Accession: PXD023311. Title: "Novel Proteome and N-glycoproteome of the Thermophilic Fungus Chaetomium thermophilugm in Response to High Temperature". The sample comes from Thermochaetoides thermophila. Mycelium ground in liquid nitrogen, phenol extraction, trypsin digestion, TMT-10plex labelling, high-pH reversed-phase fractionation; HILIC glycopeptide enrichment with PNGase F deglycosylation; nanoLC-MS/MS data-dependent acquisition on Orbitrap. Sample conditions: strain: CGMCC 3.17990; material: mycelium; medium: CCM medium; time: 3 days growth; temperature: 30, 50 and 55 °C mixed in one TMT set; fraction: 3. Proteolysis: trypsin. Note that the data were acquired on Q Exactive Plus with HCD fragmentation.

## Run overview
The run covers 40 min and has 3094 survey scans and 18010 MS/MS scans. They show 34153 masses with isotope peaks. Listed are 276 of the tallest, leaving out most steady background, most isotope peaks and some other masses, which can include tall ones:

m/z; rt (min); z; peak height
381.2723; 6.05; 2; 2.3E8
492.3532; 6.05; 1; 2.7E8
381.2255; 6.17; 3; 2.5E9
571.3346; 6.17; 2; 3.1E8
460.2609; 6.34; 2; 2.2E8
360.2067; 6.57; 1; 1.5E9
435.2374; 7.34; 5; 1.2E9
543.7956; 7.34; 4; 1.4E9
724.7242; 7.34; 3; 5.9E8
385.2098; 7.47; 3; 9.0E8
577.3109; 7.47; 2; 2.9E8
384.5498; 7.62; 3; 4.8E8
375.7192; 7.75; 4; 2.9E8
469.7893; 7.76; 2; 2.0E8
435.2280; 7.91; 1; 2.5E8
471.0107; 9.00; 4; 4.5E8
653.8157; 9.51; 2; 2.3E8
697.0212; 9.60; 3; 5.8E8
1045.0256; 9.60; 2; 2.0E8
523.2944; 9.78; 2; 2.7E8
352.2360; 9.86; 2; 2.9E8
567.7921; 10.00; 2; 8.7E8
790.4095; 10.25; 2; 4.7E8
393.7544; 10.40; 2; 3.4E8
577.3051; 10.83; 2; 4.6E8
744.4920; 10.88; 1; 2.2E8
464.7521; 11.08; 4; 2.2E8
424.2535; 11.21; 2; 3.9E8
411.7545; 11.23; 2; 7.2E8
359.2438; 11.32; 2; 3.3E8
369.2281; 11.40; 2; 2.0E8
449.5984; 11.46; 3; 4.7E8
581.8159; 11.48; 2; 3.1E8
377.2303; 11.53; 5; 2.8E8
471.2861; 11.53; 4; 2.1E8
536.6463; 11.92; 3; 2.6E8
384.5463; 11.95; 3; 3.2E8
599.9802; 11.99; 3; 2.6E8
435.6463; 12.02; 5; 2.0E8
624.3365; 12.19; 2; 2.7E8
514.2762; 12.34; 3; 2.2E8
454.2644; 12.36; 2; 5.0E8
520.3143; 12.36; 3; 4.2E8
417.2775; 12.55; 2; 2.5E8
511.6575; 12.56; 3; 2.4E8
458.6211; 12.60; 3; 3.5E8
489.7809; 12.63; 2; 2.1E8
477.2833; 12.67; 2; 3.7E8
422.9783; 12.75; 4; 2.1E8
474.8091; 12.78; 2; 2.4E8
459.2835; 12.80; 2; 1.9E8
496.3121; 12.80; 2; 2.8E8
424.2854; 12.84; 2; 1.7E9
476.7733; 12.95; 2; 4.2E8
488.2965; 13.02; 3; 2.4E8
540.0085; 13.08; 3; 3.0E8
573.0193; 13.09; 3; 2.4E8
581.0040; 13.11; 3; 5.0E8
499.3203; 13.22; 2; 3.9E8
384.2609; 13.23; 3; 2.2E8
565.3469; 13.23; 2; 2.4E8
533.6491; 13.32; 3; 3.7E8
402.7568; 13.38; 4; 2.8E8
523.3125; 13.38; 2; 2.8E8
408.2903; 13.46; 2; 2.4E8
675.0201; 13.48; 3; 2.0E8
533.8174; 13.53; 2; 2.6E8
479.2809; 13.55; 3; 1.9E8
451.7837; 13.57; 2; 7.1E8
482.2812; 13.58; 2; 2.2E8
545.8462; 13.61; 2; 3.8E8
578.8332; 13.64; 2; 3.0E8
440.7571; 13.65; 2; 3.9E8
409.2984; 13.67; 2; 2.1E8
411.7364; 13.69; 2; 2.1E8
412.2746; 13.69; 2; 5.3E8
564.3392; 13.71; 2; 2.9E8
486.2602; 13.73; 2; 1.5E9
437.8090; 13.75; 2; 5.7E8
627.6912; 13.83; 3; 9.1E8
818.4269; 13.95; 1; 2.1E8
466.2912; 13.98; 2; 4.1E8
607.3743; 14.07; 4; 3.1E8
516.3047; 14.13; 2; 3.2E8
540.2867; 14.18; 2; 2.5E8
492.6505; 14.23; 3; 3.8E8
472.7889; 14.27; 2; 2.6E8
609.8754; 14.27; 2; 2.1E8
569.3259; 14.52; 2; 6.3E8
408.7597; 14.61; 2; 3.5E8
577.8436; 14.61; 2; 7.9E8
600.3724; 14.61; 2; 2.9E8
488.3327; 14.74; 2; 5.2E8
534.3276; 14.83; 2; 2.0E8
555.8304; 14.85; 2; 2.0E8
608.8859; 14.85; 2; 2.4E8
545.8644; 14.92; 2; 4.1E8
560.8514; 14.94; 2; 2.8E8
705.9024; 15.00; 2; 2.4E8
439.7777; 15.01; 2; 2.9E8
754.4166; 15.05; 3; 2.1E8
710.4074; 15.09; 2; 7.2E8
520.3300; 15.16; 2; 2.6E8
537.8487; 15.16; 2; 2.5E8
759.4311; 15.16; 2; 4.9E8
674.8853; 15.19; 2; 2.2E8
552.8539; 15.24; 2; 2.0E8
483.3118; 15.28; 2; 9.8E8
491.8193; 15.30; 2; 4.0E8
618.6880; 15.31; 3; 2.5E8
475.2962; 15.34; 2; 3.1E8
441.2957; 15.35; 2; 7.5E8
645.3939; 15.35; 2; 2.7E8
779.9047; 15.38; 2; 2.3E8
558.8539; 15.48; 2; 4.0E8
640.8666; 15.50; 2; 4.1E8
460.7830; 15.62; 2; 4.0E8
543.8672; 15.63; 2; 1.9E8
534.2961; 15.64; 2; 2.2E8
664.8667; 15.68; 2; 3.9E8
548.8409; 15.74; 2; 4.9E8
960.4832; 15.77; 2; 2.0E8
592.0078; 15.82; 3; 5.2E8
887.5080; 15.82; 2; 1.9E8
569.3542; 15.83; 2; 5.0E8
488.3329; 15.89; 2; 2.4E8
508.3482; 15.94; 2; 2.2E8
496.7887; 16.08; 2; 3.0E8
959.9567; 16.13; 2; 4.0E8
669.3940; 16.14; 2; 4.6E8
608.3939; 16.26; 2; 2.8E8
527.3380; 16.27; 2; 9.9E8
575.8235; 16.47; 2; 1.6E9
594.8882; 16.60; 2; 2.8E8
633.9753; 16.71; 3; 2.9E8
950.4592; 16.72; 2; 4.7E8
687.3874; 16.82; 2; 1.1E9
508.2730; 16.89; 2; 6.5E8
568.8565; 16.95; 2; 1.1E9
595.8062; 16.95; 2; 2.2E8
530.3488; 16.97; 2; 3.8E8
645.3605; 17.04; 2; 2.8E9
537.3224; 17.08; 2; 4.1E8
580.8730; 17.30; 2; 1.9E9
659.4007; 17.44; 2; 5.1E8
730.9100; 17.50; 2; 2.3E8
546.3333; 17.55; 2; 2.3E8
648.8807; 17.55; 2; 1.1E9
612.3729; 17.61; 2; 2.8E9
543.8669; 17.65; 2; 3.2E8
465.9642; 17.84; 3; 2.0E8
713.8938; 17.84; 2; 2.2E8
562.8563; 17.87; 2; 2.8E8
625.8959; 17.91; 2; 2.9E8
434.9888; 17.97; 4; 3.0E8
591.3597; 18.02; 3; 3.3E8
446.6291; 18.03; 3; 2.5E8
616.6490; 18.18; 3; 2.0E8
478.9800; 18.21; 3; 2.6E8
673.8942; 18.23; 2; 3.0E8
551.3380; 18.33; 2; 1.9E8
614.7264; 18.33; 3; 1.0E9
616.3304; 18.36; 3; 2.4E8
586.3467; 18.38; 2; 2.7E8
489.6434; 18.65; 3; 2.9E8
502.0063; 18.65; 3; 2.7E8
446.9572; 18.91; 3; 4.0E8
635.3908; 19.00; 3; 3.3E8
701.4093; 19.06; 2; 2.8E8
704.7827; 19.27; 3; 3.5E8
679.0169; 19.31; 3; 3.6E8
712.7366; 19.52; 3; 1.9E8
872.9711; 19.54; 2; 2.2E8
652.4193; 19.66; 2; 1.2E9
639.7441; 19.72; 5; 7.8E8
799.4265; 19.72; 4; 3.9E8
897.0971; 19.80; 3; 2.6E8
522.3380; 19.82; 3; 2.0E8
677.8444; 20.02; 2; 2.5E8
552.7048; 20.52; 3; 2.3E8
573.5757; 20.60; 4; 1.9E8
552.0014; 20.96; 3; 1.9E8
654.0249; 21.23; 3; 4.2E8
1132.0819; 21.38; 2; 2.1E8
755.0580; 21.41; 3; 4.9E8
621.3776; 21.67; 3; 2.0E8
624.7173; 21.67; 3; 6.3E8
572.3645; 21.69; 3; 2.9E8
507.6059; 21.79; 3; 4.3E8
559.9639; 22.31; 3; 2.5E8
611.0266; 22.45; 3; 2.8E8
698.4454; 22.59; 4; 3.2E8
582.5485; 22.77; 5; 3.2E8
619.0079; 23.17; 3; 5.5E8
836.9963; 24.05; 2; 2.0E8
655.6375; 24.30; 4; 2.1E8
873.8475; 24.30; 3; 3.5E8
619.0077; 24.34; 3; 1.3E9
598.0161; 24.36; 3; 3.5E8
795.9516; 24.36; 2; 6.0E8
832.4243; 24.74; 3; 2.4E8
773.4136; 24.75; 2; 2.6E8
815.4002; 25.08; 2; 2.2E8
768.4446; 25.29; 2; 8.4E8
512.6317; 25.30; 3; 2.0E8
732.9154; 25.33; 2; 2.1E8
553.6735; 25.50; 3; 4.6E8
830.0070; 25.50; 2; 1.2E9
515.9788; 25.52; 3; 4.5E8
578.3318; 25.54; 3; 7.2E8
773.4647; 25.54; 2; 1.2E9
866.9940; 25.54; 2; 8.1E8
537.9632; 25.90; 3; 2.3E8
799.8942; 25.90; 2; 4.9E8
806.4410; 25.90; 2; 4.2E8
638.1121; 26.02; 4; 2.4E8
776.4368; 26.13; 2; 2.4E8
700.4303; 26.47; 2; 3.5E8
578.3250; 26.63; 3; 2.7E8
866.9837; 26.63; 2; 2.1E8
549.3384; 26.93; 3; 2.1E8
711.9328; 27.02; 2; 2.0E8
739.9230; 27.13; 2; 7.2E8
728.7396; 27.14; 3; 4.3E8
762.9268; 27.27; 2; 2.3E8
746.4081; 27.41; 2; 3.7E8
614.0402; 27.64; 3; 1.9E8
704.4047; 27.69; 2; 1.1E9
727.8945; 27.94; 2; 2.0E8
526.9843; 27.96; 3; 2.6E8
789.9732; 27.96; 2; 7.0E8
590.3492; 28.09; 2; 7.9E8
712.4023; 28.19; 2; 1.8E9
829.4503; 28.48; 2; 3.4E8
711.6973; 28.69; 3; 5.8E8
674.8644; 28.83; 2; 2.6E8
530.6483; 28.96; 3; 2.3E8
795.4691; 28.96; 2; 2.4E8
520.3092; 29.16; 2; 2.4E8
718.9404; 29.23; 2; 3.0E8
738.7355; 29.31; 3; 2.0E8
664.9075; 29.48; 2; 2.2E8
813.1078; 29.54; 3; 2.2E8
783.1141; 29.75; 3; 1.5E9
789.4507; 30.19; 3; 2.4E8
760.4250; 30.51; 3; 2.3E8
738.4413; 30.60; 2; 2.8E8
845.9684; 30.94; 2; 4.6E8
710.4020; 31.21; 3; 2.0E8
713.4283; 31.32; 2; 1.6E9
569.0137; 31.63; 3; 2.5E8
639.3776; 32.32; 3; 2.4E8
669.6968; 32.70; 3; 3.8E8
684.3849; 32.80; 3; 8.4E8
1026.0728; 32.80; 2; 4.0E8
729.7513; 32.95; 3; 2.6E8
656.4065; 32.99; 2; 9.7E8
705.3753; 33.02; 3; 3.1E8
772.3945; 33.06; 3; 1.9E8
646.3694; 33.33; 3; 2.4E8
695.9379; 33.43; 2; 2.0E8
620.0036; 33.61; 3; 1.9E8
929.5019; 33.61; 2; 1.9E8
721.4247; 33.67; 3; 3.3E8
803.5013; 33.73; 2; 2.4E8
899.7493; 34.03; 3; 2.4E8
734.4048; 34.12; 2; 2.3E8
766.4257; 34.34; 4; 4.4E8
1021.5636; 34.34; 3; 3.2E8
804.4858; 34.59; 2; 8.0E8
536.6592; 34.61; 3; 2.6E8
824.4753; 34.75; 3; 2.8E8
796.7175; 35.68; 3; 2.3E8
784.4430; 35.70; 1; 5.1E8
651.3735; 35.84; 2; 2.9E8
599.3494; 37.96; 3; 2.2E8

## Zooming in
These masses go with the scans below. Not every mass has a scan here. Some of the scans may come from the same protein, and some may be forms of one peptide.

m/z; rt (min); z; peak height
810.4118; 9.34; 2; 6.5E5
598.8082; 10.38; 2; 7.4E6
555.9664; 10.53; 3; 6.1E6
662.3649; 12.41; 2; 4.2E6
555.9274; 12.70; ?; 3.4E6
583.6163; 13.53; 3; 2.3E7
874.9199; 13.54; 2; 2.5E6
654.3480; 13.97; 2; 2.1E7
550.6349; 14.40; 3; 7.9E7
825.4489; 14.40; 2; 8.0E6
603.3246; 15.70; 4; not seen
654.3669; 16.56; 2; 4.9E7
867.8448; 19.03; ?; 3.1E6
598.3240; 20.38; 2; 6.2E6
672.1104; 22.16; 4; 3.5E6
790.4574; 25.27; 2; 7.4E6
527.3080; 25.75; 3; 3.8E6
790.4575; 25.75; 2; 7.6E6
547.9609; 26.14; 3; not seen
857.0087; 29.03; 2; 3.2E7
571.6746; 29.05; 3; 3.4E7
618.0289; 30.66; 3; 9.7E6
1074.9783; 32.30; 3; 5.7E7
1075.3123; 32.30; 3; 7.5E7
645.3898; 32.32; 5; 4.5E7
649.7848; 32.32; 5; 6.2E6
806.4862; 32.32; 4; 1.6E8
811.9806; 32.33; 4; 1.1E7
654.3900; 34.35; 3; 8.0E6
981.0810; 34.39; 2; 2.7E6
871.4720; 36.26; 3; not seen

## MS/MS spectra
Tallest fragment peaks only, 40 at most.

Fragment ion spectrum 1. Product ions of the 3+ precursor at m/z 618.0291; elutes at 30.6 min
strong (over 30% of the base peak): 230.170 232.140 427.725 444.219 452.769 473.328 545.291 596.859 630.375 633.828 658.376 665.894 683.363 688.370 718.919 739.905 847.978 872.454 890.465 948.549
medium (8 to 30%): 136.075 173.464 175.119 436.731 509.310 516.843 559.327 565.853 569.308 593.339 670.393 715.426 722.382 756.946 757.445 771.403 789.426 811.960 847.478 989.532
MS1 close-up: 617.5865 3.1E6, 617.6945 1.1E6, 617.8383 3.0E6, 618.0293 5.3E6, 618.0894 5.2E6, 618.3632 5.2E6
Assignments:
b4++	452.77
b7++	630.38
b8++	665.89
y8+	948.55
cleaved tag	230.17
y1+	175.12
b10-H2O++ isotope	757.45
b9++	715.43
b6++	565.85
y5+	593.34
y6+	722.38
b5++	509.31
b10-H2O++	756.95
Proposed sequence: (+229.16)-MK(+229.16)ADLLEAVTFR
Confidence: near certain, 99%

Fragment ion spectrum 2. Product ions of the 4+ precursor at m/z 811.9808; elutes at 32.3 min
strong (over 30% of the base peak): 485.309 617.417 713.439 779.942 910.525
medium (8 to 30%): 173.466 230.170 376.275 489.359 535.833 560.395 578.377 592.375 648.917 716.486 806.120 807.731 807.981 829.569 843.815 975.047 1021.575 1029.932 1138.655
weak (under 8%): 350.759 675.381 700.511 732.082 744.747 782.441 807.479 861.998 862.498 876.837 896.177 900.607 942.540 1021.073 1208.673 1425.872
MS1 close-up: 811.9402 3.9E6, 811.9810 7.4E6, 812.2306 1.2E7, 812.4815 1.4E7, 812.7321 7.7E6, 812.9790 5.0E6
Assignments: no assignments
Proposed sequence: no peptide assigned

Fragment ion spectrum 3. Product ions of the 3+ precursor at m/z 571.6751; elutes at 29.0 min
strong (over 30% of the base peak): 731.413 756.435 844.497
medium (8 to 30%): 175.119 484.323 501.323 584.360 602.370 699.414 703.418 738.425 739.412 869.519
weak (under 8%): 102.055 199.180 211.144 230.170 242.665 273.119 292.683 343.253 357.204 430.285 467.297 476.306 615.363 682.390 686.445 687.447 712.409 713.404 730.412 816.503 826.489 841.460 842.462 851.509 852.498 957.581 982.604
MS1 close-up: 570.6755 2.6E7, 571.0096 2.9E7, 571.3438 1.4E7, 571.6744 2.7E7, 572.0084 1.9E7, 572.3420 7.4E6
Assignments:
b5+	731.41
y7+	756.44
b6+	844.50
y4+	484.32
y8+	869.52
y6+	699.41
y7-NH3+	739.41
b4+	602.37
b4-H2O+	584.36
y7-H2O+	738.43
y1+	175.12
b3+	501.32
a5+	703.42
b5-H2O+	713.40
y4-NH3+	467.30
a6+	816.50
b2+	430.29
Imm-E	102.06
y8-NH3+	852.50
b1+	343.25
y6-NH3+	682.39
b7+	957.58
int(PL)	211.14
y4++	242.67
y9+	982.60
cleaved tag	230.17
b6-H2O+	826.49
y8-H2O+	851.51
int(GNT)	273.12
Proposed sequence: (+229.16)-LSATELIGNTPLVR
Confidence: near certain, 99%

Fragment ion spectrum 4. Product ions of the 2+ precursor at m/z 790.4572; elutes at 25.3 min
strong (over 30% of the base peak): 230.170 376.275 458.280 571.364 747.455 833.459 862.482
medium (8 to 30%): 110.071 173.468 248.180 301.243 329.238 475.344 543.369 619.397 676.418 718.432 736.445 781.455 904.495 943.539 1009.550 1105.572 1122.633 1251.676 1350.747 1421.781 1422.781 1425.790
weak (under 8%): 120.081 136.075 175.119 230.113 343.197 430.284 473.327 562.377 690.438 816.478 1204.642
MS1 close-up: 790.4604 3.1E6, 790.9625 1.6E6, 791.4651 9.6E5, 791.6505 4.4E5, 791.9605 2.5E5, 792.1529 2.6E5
Assignments:
y6+	747.46
b5+	833.46
cleaved tag	230.17
y7+	862.48
b2+	458.28
y1+	376.28
b3+	571.36
b4+	718.43
y8+	1009.55
b1+	329.24
y5+	676.42
y10+	1251.68
a1+	301.24
y9+	1122.63
b6+	904.50
p-H2O++	781.46
a3+	543.37
y2+	475.34
b9+	1105.57
y4+	619.40
y3+	562.38
b10+	1204.64
a4+	690.44
Imm-F	120.08
a2+	430.28
Proposed sequence: (+229.16)-VELFN(+0.98)AGGSVK(+229.16)
Confidence: near certain, 99%

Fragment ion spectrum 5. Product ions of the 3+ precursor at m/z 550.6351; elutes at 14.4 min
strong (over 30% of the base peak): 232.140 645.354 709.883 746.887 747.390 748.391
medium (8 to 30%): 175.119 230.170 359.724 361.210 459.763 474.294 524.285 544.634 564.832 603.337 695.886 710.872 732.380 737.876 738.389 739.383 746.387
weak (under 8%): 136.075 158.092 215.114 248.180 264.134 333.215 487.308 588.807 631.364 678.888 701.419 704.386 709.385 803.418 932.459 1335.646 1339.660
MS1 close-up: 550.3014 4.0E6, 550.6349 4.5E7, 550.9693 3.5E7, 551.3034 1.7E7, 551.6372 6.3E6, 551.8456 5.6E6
Assignments:
b8++	709.88
y2+	232.14
y6++	459.76
b4+	732.38
cleaved tag	230.17
b3+	603.34
b9++	738.39
y7++	524.29
y1+	175.12
b1+	361.21
y4++	359.72
b2+	474.29
p-H2O+++	544.63
b5+	803.42
b6+	932.46
y8++	588.81
y1-NH3+	158.09
a1+	333.22
a4+	704.39
y4-NH3+	701.42
y2-NH3+	215.11
int(EK(+229.16))	487.31
Proposed sequence: (+229.16)-MIEEAEK(+229.16)EGR
Confidence: near certain, 99%

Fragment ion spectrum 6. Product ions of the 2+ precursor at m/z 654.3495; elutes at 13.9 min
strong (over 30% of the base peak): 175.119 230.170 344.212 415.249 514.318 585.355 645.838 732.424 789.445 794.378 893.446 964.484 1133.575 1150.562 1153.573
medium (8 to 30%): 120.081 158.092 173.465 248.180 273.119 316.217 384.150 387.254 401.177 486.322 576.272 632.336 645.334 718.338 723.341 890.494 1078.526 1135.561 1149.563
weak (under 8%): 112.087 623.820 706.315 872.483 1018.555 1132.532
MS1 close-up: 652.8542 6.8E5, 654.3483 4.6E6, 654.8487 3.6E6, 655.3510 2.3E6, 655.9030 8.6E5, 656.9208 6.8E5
Assignments:
y1+	175.12
b4+	585.36
cleaved tag	230.17
b3+	514.32
b2+	415.25
p-NH3++	645.84
y7+	794.38
b1+	344.21
y9+	964.48
b9+	1133.58
b5+	732.42
y8+	893.45
b6+	789.45
a2+	387.25
b7+	890.49
y6+	723.34
y5+	576.27
a3+	486.32
a1+	316.22
y1-NH3+	158.09
y2-NH3+	273.12
Imm-F	120.08
y3-NH3+	401.18
Imm-R-NH3	112.09
y6-NH3+	706.32
b8+	1018.56
b7-H2O+	872.48
Proposed sequence: (+229.16)-NAVAFGTQDR
Confidence: near certain, 99%

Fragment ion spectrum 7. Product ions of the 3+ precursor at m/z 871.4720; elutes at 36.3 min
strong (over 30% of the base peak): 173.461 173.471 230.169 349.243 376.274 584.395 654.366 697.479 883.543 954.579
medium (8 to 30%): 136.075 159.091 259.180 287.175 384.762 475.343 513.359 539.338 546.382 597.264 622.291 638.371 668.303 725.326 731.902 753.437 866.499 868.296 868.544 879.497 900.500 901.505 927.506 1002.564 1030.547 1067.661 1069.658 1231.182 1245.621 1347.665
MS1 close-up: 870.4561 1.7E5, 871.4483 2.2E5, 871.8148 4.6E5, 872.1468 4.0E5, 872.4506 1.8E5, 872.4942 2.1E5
Assignments:
b8+	954.58
y1+	376.27
b4+	584.40
y3+	654.37
b5+	697.48
b7+	883.54
cleaved tag	230.17
y2+	539.34
y8+	1245.62
b9+	1067.66
y4+	753.44
Imm-Y	136.08
y5+	900.50
b3+	513.36
Proposed sequence: (+229.16)-LVAALADALQATN(+0.98)TEFVDYK(+229.16)
Confidence: likely, 80%

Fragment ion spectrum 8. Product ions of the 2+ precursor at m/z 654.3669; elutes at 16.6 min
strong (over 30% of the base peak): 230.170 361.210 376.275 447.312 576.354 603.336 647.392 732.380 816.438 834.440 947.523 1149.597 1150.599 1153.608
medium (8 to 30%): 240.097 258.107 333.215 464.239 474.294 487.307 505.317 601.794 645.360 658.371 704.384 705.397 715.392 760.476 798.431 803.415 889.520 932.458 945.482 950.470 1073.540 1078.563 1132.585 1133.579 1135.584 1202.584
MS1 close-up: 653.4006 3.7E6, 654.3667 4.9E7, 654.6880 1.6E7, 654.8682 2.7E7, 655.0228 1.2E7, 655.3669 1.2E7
Against scan 5, the neutral mass is about 342.16 Da lighter. Recurring here: scan 5's b1+, b2+, b3+, b4+, b5+ and b6+.
Assignments:
cleaved tag	230.17
y3+	576.35
y1+	376.28
y6+	947.52
b1+	361.21
y5+	834.44
b3+	603.34
b4+	732.38
y4+	705.40
b2+	474.29
b6+	932.46
a1+	333.22
b5+	803.42
p-H2O++	645.36
y2+	505.32
y2-H2O+	487.31
a4+	704.38
Proposed sequence: (+229.16)-MIEEAEK(+229.16)
Confidence: near certain, 99%
Likely interfering peptide: (+229.16)-VASGNGTEQEIAEAK(+229.16) (3+), giving y2+ 447.31, y4+ 647.39, b5+ 658.37, b6+ 715.39, y5+ 760.48, b7+ 816.44, y6+ 889.52, b8+ 945.48, b9+ 1073.54, b10+ 1202.58

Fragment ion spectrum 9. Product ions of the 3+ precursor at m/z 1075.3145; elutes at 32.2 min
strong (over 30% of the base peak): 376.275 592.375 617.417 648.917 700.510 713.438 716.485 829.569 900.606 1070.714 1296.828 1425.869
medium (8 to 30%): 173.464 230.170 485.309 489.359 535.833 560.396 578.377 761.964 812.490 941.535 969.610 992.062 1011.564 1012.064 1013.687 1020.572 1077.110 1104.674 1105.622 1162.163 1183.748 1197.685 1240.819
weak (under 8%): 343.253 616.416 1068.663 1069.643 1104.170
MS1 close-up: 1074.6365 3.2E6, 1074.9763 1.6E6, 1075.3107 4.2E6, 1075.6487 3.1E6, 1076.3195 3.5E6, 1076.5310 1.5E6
Assignments:
y4+	617.42
b9++	713.44
y9+	1070.71
y5+	716.49
b9+	1425.87
y7+	900.61
y1+	376.28
y6+	829.57
b8++	648.92
b7++	592.38
b2+	700.51
b8+	1296.83
b5++	485.31
b5+	969.61
b16++	1020.57
b18++	1105.62
cleaved tag	230.17
y11+	1240.82
b7+	1183.75
y2+	489.36
b14++	941.54
y3+	560.40
b6++	535.83
b16-NH3++	1012.06
b17++	1077.11
y8+	1013.69
b11++	812.49
b19++	1162.16
b16-H2O++	1011.56
b20++	1197.69
b15++	992.06
b10++	761.96
b1+	343.25
Proposed sequence: (+229.16)-IK(+229.16)PGDTLIEPTSGNTGIGLALVGAIK(+229.16) at M+1
Confidence: near certain, 99%

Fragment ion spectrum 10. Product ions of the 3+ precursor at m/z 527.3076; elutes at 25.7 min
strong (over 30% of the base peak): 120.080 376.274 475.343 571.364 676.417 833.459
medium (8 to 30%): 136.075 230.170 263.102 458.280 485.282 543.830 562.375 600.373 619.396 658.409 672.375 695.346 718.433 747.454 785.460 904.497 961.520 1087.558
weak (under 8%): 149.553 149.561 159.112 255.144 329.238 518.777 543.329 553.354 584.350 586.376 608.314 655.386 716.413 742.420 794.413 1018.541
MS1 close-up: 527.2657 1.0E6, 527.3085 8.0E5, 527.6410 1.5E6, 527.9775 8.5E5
The same neutral mass as scan 4, in a different charge state and at about the same time. The peaks in common include scan 4's b5+, b6+, y1+, y2+, y3+, y4+, y5+ and y6+.
Assignments:
b5+	833.46
y1+	376.27
b3+	571.36
y2+	475.34
y5+	676.42
Imm-F	120.08
b2+	458.28
y4+	619.40
b4+	718.43
y3+	562.38
b6+	904.50
int(FN(+0.98))	263.10
cleaved tag	230.17
b7+	961.52
b9-H2O+	1087.56
y5-H2O+	658.41
y6+	747.45
b8+	1018.54
b3-H2O+	553.35
b1+	329.24
Proposed sequence: (+229.16)-VELFN(+0.98)AGGSVK(+229.16)
Confidence: near certain, 99%

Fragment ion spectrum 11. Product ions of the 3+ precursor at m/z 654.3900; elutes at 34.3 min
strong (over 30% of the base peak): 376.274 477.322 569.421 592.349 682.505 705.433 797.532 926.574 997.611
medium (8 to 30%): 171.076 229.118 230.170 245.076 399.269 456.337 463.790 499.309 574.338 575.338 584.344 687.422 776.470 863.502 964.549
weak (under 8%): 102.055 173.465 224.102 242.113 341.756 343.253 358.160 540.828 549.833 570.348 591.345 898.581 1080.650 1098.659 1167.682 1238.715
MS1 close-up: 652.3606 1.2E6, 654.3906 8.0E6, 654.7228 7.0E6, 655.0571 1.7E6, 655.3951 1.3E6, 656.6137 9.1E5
Assignments:
y3+	592.35
b5+	797.53
b6+	926.57
y4+	705.43
y2+	477.32
b4+	682.51
b3+	569.42
b7+	997.61
y1+	376.27
int(DE)	245.08
y5+	776.47
y6+	863.50
b2+	456.34
y3-H2O+	574.34
int(LD)	229.12
cleaved tag	230.17
y7+	964.55
y4-H2O+	687.42
b1+	343.25
b9-H2O+	1167.68
b8+	1098.66
Imm-E	102.06
int(LDE)	358.16
a6+	898.58
b8-H2O+	1080.65
b10-H2O+	1238.72
Proposed sequence: (+229.16)-ILLLDEATSALDTK(+229.16)
Confidence: near certain, 99%

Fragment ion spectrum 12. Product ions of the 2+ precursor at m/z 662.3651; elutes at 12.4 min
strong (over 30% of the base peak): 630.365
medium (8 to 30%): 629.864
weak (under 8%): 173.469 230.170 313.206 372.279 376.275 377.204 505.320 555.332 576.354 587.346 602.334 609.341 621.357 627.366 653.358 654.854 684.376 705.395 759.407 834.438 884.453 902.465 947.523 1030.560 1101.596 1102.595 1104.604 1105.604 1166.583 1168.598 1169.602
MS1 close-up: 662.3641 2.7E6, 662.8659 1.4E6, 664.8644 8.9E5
Relative to scan 8, this peptide measures about 16.00 Da heavier. The peaks in common include scan 8's y1+, y2+, y3+, y4+, y5+ and y6+. Moved by the same mass: scan 8's b1+ to 377.20.
Assignments:
p-CH4SO++	630.37
cleaved tag	230.17
y6+	947.52
y1+	376.28
y3+	576.35
y5+	834.44
b6-CH4SO+	884.45
b4-CH4SO+	684.38
b3-CH4SO+	555.33
y4+	705.40
b1+	377.20
p-H2O++	653.36
y2+	505.32
Proposed sequence: (+229.16)-M(+15.99)IEEAEK(+229.16)
Confidence: very likely, 90%

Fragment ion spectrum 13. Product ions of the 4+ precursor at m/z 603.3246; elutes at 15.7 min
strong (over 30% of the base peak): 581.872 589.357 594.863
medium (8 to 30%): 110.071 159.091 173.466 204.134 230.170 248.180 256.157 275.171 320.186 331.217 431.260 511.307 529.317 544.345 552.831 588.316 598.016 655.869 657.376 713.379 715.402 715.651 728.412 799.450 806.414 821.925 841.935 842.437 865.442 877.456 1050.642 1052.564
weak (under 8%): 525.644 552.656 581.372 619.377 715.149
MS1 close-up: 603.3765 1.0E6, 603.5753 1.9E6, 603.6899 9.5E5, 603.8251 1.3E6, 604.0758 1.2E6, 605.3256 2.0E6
Assignments:
cleaved tag	230.17
b3+	529.32
b4+	657.38
b1+	331.22
Imm-H	110.07
y12++	806.41
b3-H2O+	511.31
y13++ isotope	842.44
b5+	728.41
y14++	877.46
y13++	841.94
b6+	799.45
y10++	655.87
y11++	713.38
Imm-W	159.09
Proposed sequence: (+229.16)-TPTQAAWDSPESH(+57.02)IGVAK(+229.16)
Confidence: long shot, 30%
Alternative assignments: (+229.16)-TPTQAAWDSPE(+57.02)SHIGVAK(+229.16) - long shot, 10%

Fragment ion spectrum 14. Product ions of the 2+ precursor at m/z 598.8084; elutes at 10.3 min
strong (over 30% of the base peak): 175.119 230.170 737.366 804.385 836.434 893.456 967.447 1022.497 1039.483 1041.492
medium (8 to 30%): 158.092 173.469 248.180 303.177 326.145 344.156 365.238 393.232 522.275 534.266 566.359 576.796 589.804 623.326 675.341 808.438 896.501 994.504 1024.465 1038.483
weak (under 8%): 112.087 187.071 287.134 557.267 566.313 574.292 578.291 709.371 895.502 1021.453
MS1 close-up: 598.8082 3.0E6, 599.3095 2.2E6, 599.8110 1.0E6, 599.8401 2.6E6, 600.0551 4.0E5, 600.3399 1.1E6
Assignments:
b4+	737.37
y1+	175.12
cleaved tag	230.17
b7+	1022.50
b6+	893.46
y7+	804.39
b5+	836.43
y6+	675.34
b2+	522.28
p-H2O++	589.80
y1-NH3+	158.09
y3-NH3+	344.16
b1+	393.23
a5+	808.44
b3+	623.33
a7+	994.50
a1+	365.24
int(GE)	187.07
a4+	709.37
y2-NH3+	287.13
y5-NH3+	557.27
Imm-R-NH3	112.09
y5+	574.29
Proposed sequence: (+229.16)-YETNVGER
Confidence: near certain, 99%

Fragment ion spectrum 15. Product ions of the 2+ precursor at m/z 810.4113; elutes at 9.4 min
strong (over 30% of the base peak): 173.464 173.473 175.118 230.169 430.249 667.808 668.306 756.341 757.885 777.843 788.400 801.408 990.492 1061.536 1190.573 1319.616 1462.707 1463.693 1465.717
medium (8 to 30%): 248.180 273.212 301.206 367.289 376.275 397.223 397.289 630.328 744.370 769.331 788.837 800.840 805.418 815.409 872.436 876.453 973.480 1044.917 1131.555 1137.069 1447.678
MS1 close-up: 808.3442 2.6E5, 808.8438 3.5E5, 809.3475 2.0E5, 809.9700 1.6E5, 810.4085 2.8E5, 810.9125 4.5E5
Assignments:
cleaved tag	230.17
p-H2O++	801.41
y1+	175.12
y12+	1061.54
b2+	430.25
y14+	1319.62
y13+	1190.57
y11+	990.49
y9+	805.42
b1+	301.21
b4+	630.33
b5+	744.37
b7+	872.44
b8+	973.48
y10+	876.45
a1+	273.21
b6+	815.41
b10+	1131.56
Proposed sequence: (+229.16)-AEEANAGTSAGSGIR
Confidence: near certain, 99%

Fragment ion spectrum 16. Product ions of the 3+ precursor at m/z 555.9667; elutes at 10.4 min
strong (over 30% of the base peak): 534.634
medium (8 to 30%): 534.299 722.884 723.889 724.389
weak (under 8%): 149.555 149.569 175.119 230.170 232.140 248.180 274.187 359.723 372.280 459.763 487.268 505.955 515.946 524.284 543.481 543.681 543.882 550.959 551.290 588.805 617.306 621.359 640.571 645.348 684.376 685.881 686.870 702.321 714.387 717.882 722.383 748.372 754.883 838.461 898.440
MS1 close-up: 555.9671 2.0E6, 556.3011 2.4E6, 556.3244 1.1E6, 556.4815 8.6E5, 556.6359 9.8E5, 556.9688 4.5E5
Compared with scan 5, this peptide measures about 15.99 Da heavier. Shared peaks include that scan's y1+, y2+, y4++, y6++, y7++ and y8++. Moved by the same mass, divided by the ion's charge: that scan's b4+ to 748.37, b8++ to 717.88.
Assignments:
p-CH4SO+++	534.63
y2+	232.14
y6++	459.76
cleaved tag	230.17
y1+	175.12
y9++	645.35
y7++	524.28
b4-CH4SO+	684.38
b8++	717.88
b4+	748.37
y4++	359.72
y8++	588.81
Proposed sequence: (+229.16)-M(+15.99)IEEAEK(+229.16)EGR
Confidence: very likely, 90%

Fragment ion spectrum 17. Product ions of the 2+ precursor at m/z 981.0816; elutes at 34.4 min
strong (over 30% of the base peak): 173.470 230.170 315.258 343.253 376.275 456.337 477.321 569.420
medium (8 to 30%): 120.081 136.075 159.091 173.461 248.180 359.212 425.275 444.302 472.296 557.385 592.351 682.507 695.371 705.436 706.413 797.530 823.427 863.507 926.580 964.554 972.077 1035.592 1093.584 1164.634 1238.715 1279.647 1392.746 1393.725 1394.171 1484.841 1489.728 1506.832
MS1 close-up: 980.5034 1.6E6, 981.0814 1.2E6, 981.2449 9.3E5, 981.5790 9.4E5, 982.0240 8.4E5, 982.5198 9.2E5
Same neutral mass as scan 11, at another charge and at about the same time. The peaks in common include that scan's b5+, b6+, y1+, y2+, y3+, y4+, y6+ and y7+.
Assignments:
cleaved tag	230.17
y2+	477.32
y1+	376.28
b3+	569.42
b1+	343.25
b2+	456.34
a1+	315.26
b5+	797.53
y10+	1279.65
y11+	1392.75
b6+	926.58
y8+	1035.59
y3+	592.35
y9+	1164.63
b4+	682.51
y4+	705.44
p-H2O++	972.08
y6+	863.51
y7+	964.55
b10-H2O+	1238.72
b12+	1484.84
Proposed sequence: (+229.16)-ILLLDEATSALDTK(+229.16)
Confidence: near certain, 99%

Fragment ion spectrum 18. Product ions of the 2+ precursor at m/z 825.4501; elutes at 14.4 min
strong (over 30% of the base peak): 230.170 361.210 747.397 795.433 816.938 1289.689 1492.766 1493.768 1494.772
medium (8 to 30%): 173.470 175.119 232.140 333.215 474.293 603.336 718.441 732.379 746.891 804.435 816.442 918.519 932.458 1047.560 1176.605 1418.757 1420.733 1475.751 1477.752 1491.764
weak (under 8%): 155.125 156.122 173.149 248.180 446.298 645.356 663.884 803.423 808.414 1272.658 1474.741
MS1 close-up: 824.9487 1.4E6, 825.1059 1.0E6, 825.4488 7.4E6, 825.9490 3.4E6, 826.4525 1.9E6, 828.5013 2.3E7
Same neutral mass as scan 5, at another charge and at about the same time. The peaks in common include that scan's b1+, b2+, b3+, b4+, b6+, y1+ and y2+.
Assignments:
p-NH3++	816.94
cleaved tag	230.17
b1+	361.21
y9+	1289.69
y2+	232.14
y8+	1176.61
y4+	718.44
y7+	1047.56
y6+	918.52
b4+	732.38
a1+	333.22
p-H2O++	816.44
b2+	474.29
b6+	932.46
b8+	1418.76
b3+	603.34
y1+	175.12
a2+	446.30
b7++	645.36
y9-NH3+	1272.66
Proposed sequence: (+229.16)-MIEEAEK(+229.16)EGR
Confidence: near certain, 99%

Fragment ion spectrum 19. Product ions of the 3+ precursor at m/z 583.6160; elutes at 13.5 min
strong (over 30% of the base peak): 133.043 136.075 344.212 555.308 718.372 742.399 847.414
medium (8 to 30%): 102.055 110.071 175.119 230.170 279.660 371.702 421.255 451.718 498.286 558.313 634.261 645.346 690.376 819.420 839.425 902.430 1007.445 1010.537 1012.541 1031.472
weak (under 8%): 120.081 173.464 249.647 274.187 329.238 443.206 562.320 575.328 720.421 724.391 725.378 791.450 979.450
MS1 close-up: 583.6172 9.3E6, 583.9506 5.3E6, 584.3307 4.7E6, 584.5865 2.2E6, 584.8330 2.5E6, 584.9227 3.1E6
Assignments:
y6+	742.40
b4+	555.31
b6+	847.41
b5+	718.37
Imm-Y	136.08
b1+	344.21
Imm-C(cam)	133.04
y7+	902.43
y5+	645.35
y1+	175.12
y4+	558.31
a5+	690.38
y6++	371.70
y3+	421.26
cleaved tag	230.17
a6+	819.42
b3+	498.29
Imm-H	110.07
y8+	1031.47
b7+	1007.45
y4++	279.66
y7++	451.72
Imm-E	102.06
Imm-F	120.08
y6-NH3+	725.38
a7+	979.45
y2+	274.19
y7-NH3++	443.21
y6-H2O+	724.39
Proposed sequence: (+229.16)-NPGGYEC(+57.02)PSHFVR
Confidence: near certain, 99%

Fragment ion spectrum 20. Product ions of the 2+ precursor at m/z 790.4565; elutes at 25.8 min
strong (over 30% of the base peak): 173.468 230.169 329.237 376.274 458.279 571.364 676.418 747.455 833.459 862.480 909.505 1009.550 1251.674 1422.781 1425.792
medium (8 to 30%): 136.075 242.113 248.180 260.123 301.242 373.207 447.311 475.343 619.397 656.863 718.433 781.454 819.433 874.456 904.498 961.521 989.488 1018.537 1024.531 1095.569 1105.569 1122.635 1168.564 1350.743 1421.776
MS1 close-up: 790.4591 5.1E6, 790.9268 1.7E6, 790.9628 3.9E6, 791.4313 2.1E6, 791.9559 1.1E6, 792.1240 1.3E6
Same precursor as scan 4. Shared peaks include that scan's y2+, y4+, y5+, y6+, y7+, y8+, y9+ and y10+.
Assignments:
y6+	747.46
b5+	833.46
cleaved tag	230.17
y1+	376.27
b2+	458.28
y10+	1251.67
y8+	1009.55
y7+	862.48
b3+	571.36
b1+	329.24
y5+	676.42
y9+	1122.64
b4+	718.43
p-H2O++	781.45
a1+	301.24
b6+	904.50
y2+	475.34
b9+	1105.57
b7+	961.52
y4+	619.40
b8+	1018.54
Proposed sequence: (+229.16)-VELFN(+0.98)AGGSVK(+229.16)
Confidence: near certain, 99%

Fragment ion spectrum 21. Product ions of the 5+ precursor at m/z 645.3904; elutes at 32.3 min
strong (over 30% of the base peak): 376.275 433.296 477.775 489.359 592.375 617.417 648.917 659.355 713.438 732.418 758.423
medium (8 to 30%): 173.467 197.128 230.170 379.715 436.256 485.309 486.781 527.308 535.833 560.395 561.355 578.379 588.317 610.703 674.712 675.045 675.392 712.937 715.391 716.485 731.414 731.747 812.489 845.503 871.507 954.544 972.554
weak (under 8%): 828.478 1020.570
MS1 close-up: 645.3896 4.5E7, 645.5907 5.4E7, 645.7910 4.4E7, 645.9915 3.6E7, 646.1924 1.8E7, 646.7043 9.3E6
Assignments:
y4+	617.42
b9++	713.44
b7++	592.38
y1+	376.28
b8++	648.92
y2+	489.36
y5+	716.49
b6++	535.83
b5++	485.31
y3+	560.40
b11++	812.49
cleaved tag	230.17
b16++	1020.57
Proposed sequence: (+229.16)-IK(+229.16)PGDTLIEPTSGNTGIGLALVGAIK(+229.16)
Confidence: very likely, 90%

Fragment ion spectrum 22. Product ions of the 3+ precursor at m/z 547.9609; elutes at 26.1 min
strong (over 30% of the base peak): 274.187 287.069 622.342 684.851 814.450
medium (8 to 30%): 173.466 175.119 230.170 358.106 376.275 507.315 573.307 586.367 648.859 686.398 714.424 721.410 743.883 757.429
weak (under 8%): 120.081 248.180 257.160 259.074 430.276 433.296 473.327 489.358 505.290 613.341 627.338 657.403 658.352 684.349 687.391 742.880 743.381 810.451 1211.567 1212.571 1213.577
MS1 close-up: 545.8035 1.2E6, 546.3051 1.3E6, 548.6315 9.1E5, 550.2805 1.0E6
Assignments: no assignments
Proposed sequence: unassigned

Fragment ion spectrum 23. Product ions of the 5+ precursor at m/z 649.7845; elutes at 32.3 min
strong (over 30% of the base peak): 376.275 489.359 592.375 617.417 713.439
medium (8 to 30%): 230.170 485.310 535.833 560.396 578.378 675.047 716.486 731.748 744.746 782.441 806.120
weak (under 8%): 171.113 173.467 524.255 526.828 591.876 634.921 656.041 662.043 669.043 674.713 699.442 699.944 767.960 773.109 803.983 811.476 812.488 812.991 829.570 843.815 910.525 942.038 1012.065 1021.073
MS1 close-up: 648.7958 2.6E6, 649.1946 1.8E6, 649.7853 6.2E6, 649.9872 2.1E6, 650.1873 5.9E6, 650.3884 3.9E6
Assignments: no assignments
Proposed sequence: unknown

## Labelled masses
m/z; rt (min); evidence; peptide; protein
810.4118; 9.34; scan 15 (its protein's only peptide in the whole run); (+229.16)-AEEANAGTSAGSGIR; Uncharacterized protein (G0SBI6) (rests on one peptide)
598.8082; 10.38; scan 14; (+229.16)-YETNVGER; Mating factor A secretion protein STE6-like protein (G0S617)
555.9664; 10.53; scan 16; (+229.16)-M(+15.99)IEEAEK(+229.16)EGR; Cystathionine beta-synthase (G0S402)
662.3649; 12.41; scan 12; (+229.16)-M(+15.99)IEEAEK(+229.16); Cystathionine beta-synthase (G0S402)
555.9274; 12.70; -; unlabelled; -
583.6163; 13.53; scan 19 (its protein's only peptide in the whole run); (+229.16)-NPGGYEC(+57.02)PSHFVR; peptide-methionine (S)-S-oxide reductase (G0SI17) (rests on one peptide)
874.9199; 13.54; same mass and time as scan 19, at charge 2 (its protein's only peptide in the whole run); (+229.16)-NPGGYEC(+57.02)PSHFVR; peptide-methionine (S)-S-oxide reductase (G0SI17) (rests on one peptide)
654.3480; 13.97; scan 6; (+229.16)-NAVAFGTQDR; Mating factor A secretion protein STE6-like protein (G0S617)
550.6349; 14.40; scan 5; (+229.16)-MIEEAEK(+229.16)EGR; Cystathionine beta-synthase (G0S402)
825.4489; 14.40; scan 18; (+229.16)-MIEEAEK(+229.16)EGR; Cystathionine beta-synthase (G0S402)
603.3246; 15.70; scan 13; (+229.16)-TPTQAAWDSPESH(+57.02)IGVAK(+229.16) (only a guess); Cystathionine beta-synthase (G0S402), if the peptide is right
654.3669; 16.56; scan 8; (+229.16)-MIEEAEK(+229.16); Cystathionine beta-synthase (G0S402)
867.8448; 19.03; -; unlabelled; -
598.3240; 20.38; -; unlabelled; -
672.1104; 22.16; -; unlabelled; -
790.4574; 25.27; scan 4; (+229.16)-VELFN(+0.98)AGGSVK(+229.16); Cystathionine beta-synthase (G0S402)
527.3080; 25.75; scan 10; (+229.16)-VELFN(+0.98)AGGSVK(+229.16); Cystathionine beta-synthase (G0S402)
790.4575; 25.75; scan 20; (+229.16)-VELFN(+0.98)AGGSVK(+229.16); Cystathionine beta-synthase (G0S402)
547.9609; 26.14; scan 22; unlabelled; -
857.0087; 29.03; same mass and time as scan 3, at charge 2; (+229.16)-LSATELIGNTPLVR; Cystathionine beta-synthase (G0S402)
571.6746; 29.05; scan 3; (+229.16)-LSATELIGNTPLVR; Cystathionine beta-synthase (G0S402)
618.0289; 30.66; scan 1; (+229.16)-MK(+229.16)ADLLEAVTFR; Phosphoacetylglucosamine mutase (G0SDR9)
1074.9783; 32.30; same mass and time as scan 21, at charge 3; (+229.16)-IK(+229.16)PGDTLIEPTSGNTGIGLALVGAIK(+229.16); Cystathionine beta-synthase (G0S402)
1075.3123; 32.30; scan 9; (+229.16)-IK(+229.16)PGDTLIEPTSGNTGIGLALVGAIK(+229.16) at M+1; Cystathionine beta-synthase (G0S402)
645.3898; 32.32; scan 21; (+229.16)-IK(+229.16)PGDTLIEPTSGNTGIGLALVGAIK(+229.16); Cystathionine beta-synthase (G0S402)
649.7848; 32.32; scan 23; unlabelled; -
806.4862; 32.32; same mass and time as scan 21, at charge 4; (+229.16)-IK(+229.16)PGDTLIEPTSGNTGIGLALVGAIK(+229.16); Cystathionine beta-synthase (G0S402)
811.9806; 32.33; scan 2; unlabelled; -
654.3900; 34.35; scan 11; (+229.16)-ILLLDEATSALDTK(+229.16); Mating factor A secretion protein STE6-like protein (G0S617)
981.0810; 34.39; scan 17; (+229.16)-ILLLDEATSALDTK(+229.16); Mating factor A secretion protein STE6-like protein (G0S617)
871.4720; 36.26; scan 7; (+229.16)-LVAALADALQATN(+0.98)TEFVDYK(+229.16) (uncertain); Phosphoacetylglucosamine mutase (G0SDR9), if the peptide is right

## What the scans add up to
- Scans 3, 4, 5, 8, 9, 10, 12, 16, 18, 20 and 21: 5 peptides of Cystathionine beta-synthase (CTHT_0022050, G0S402, Chaetomium thermophilum). These scans cover residues 23-36, 54-64 and 71-106 of its 532 residues. Scan 13 may belong here too.
- Scans 6, 11, 14 and 17: 3 peptides of Mating factor A secretion protein STE6-like protein (CTHT_0025690, G0S617, Chaetomium thermophilum). These scans cover residues 309-318, 575-582 and 606-619 of its 1351 residues.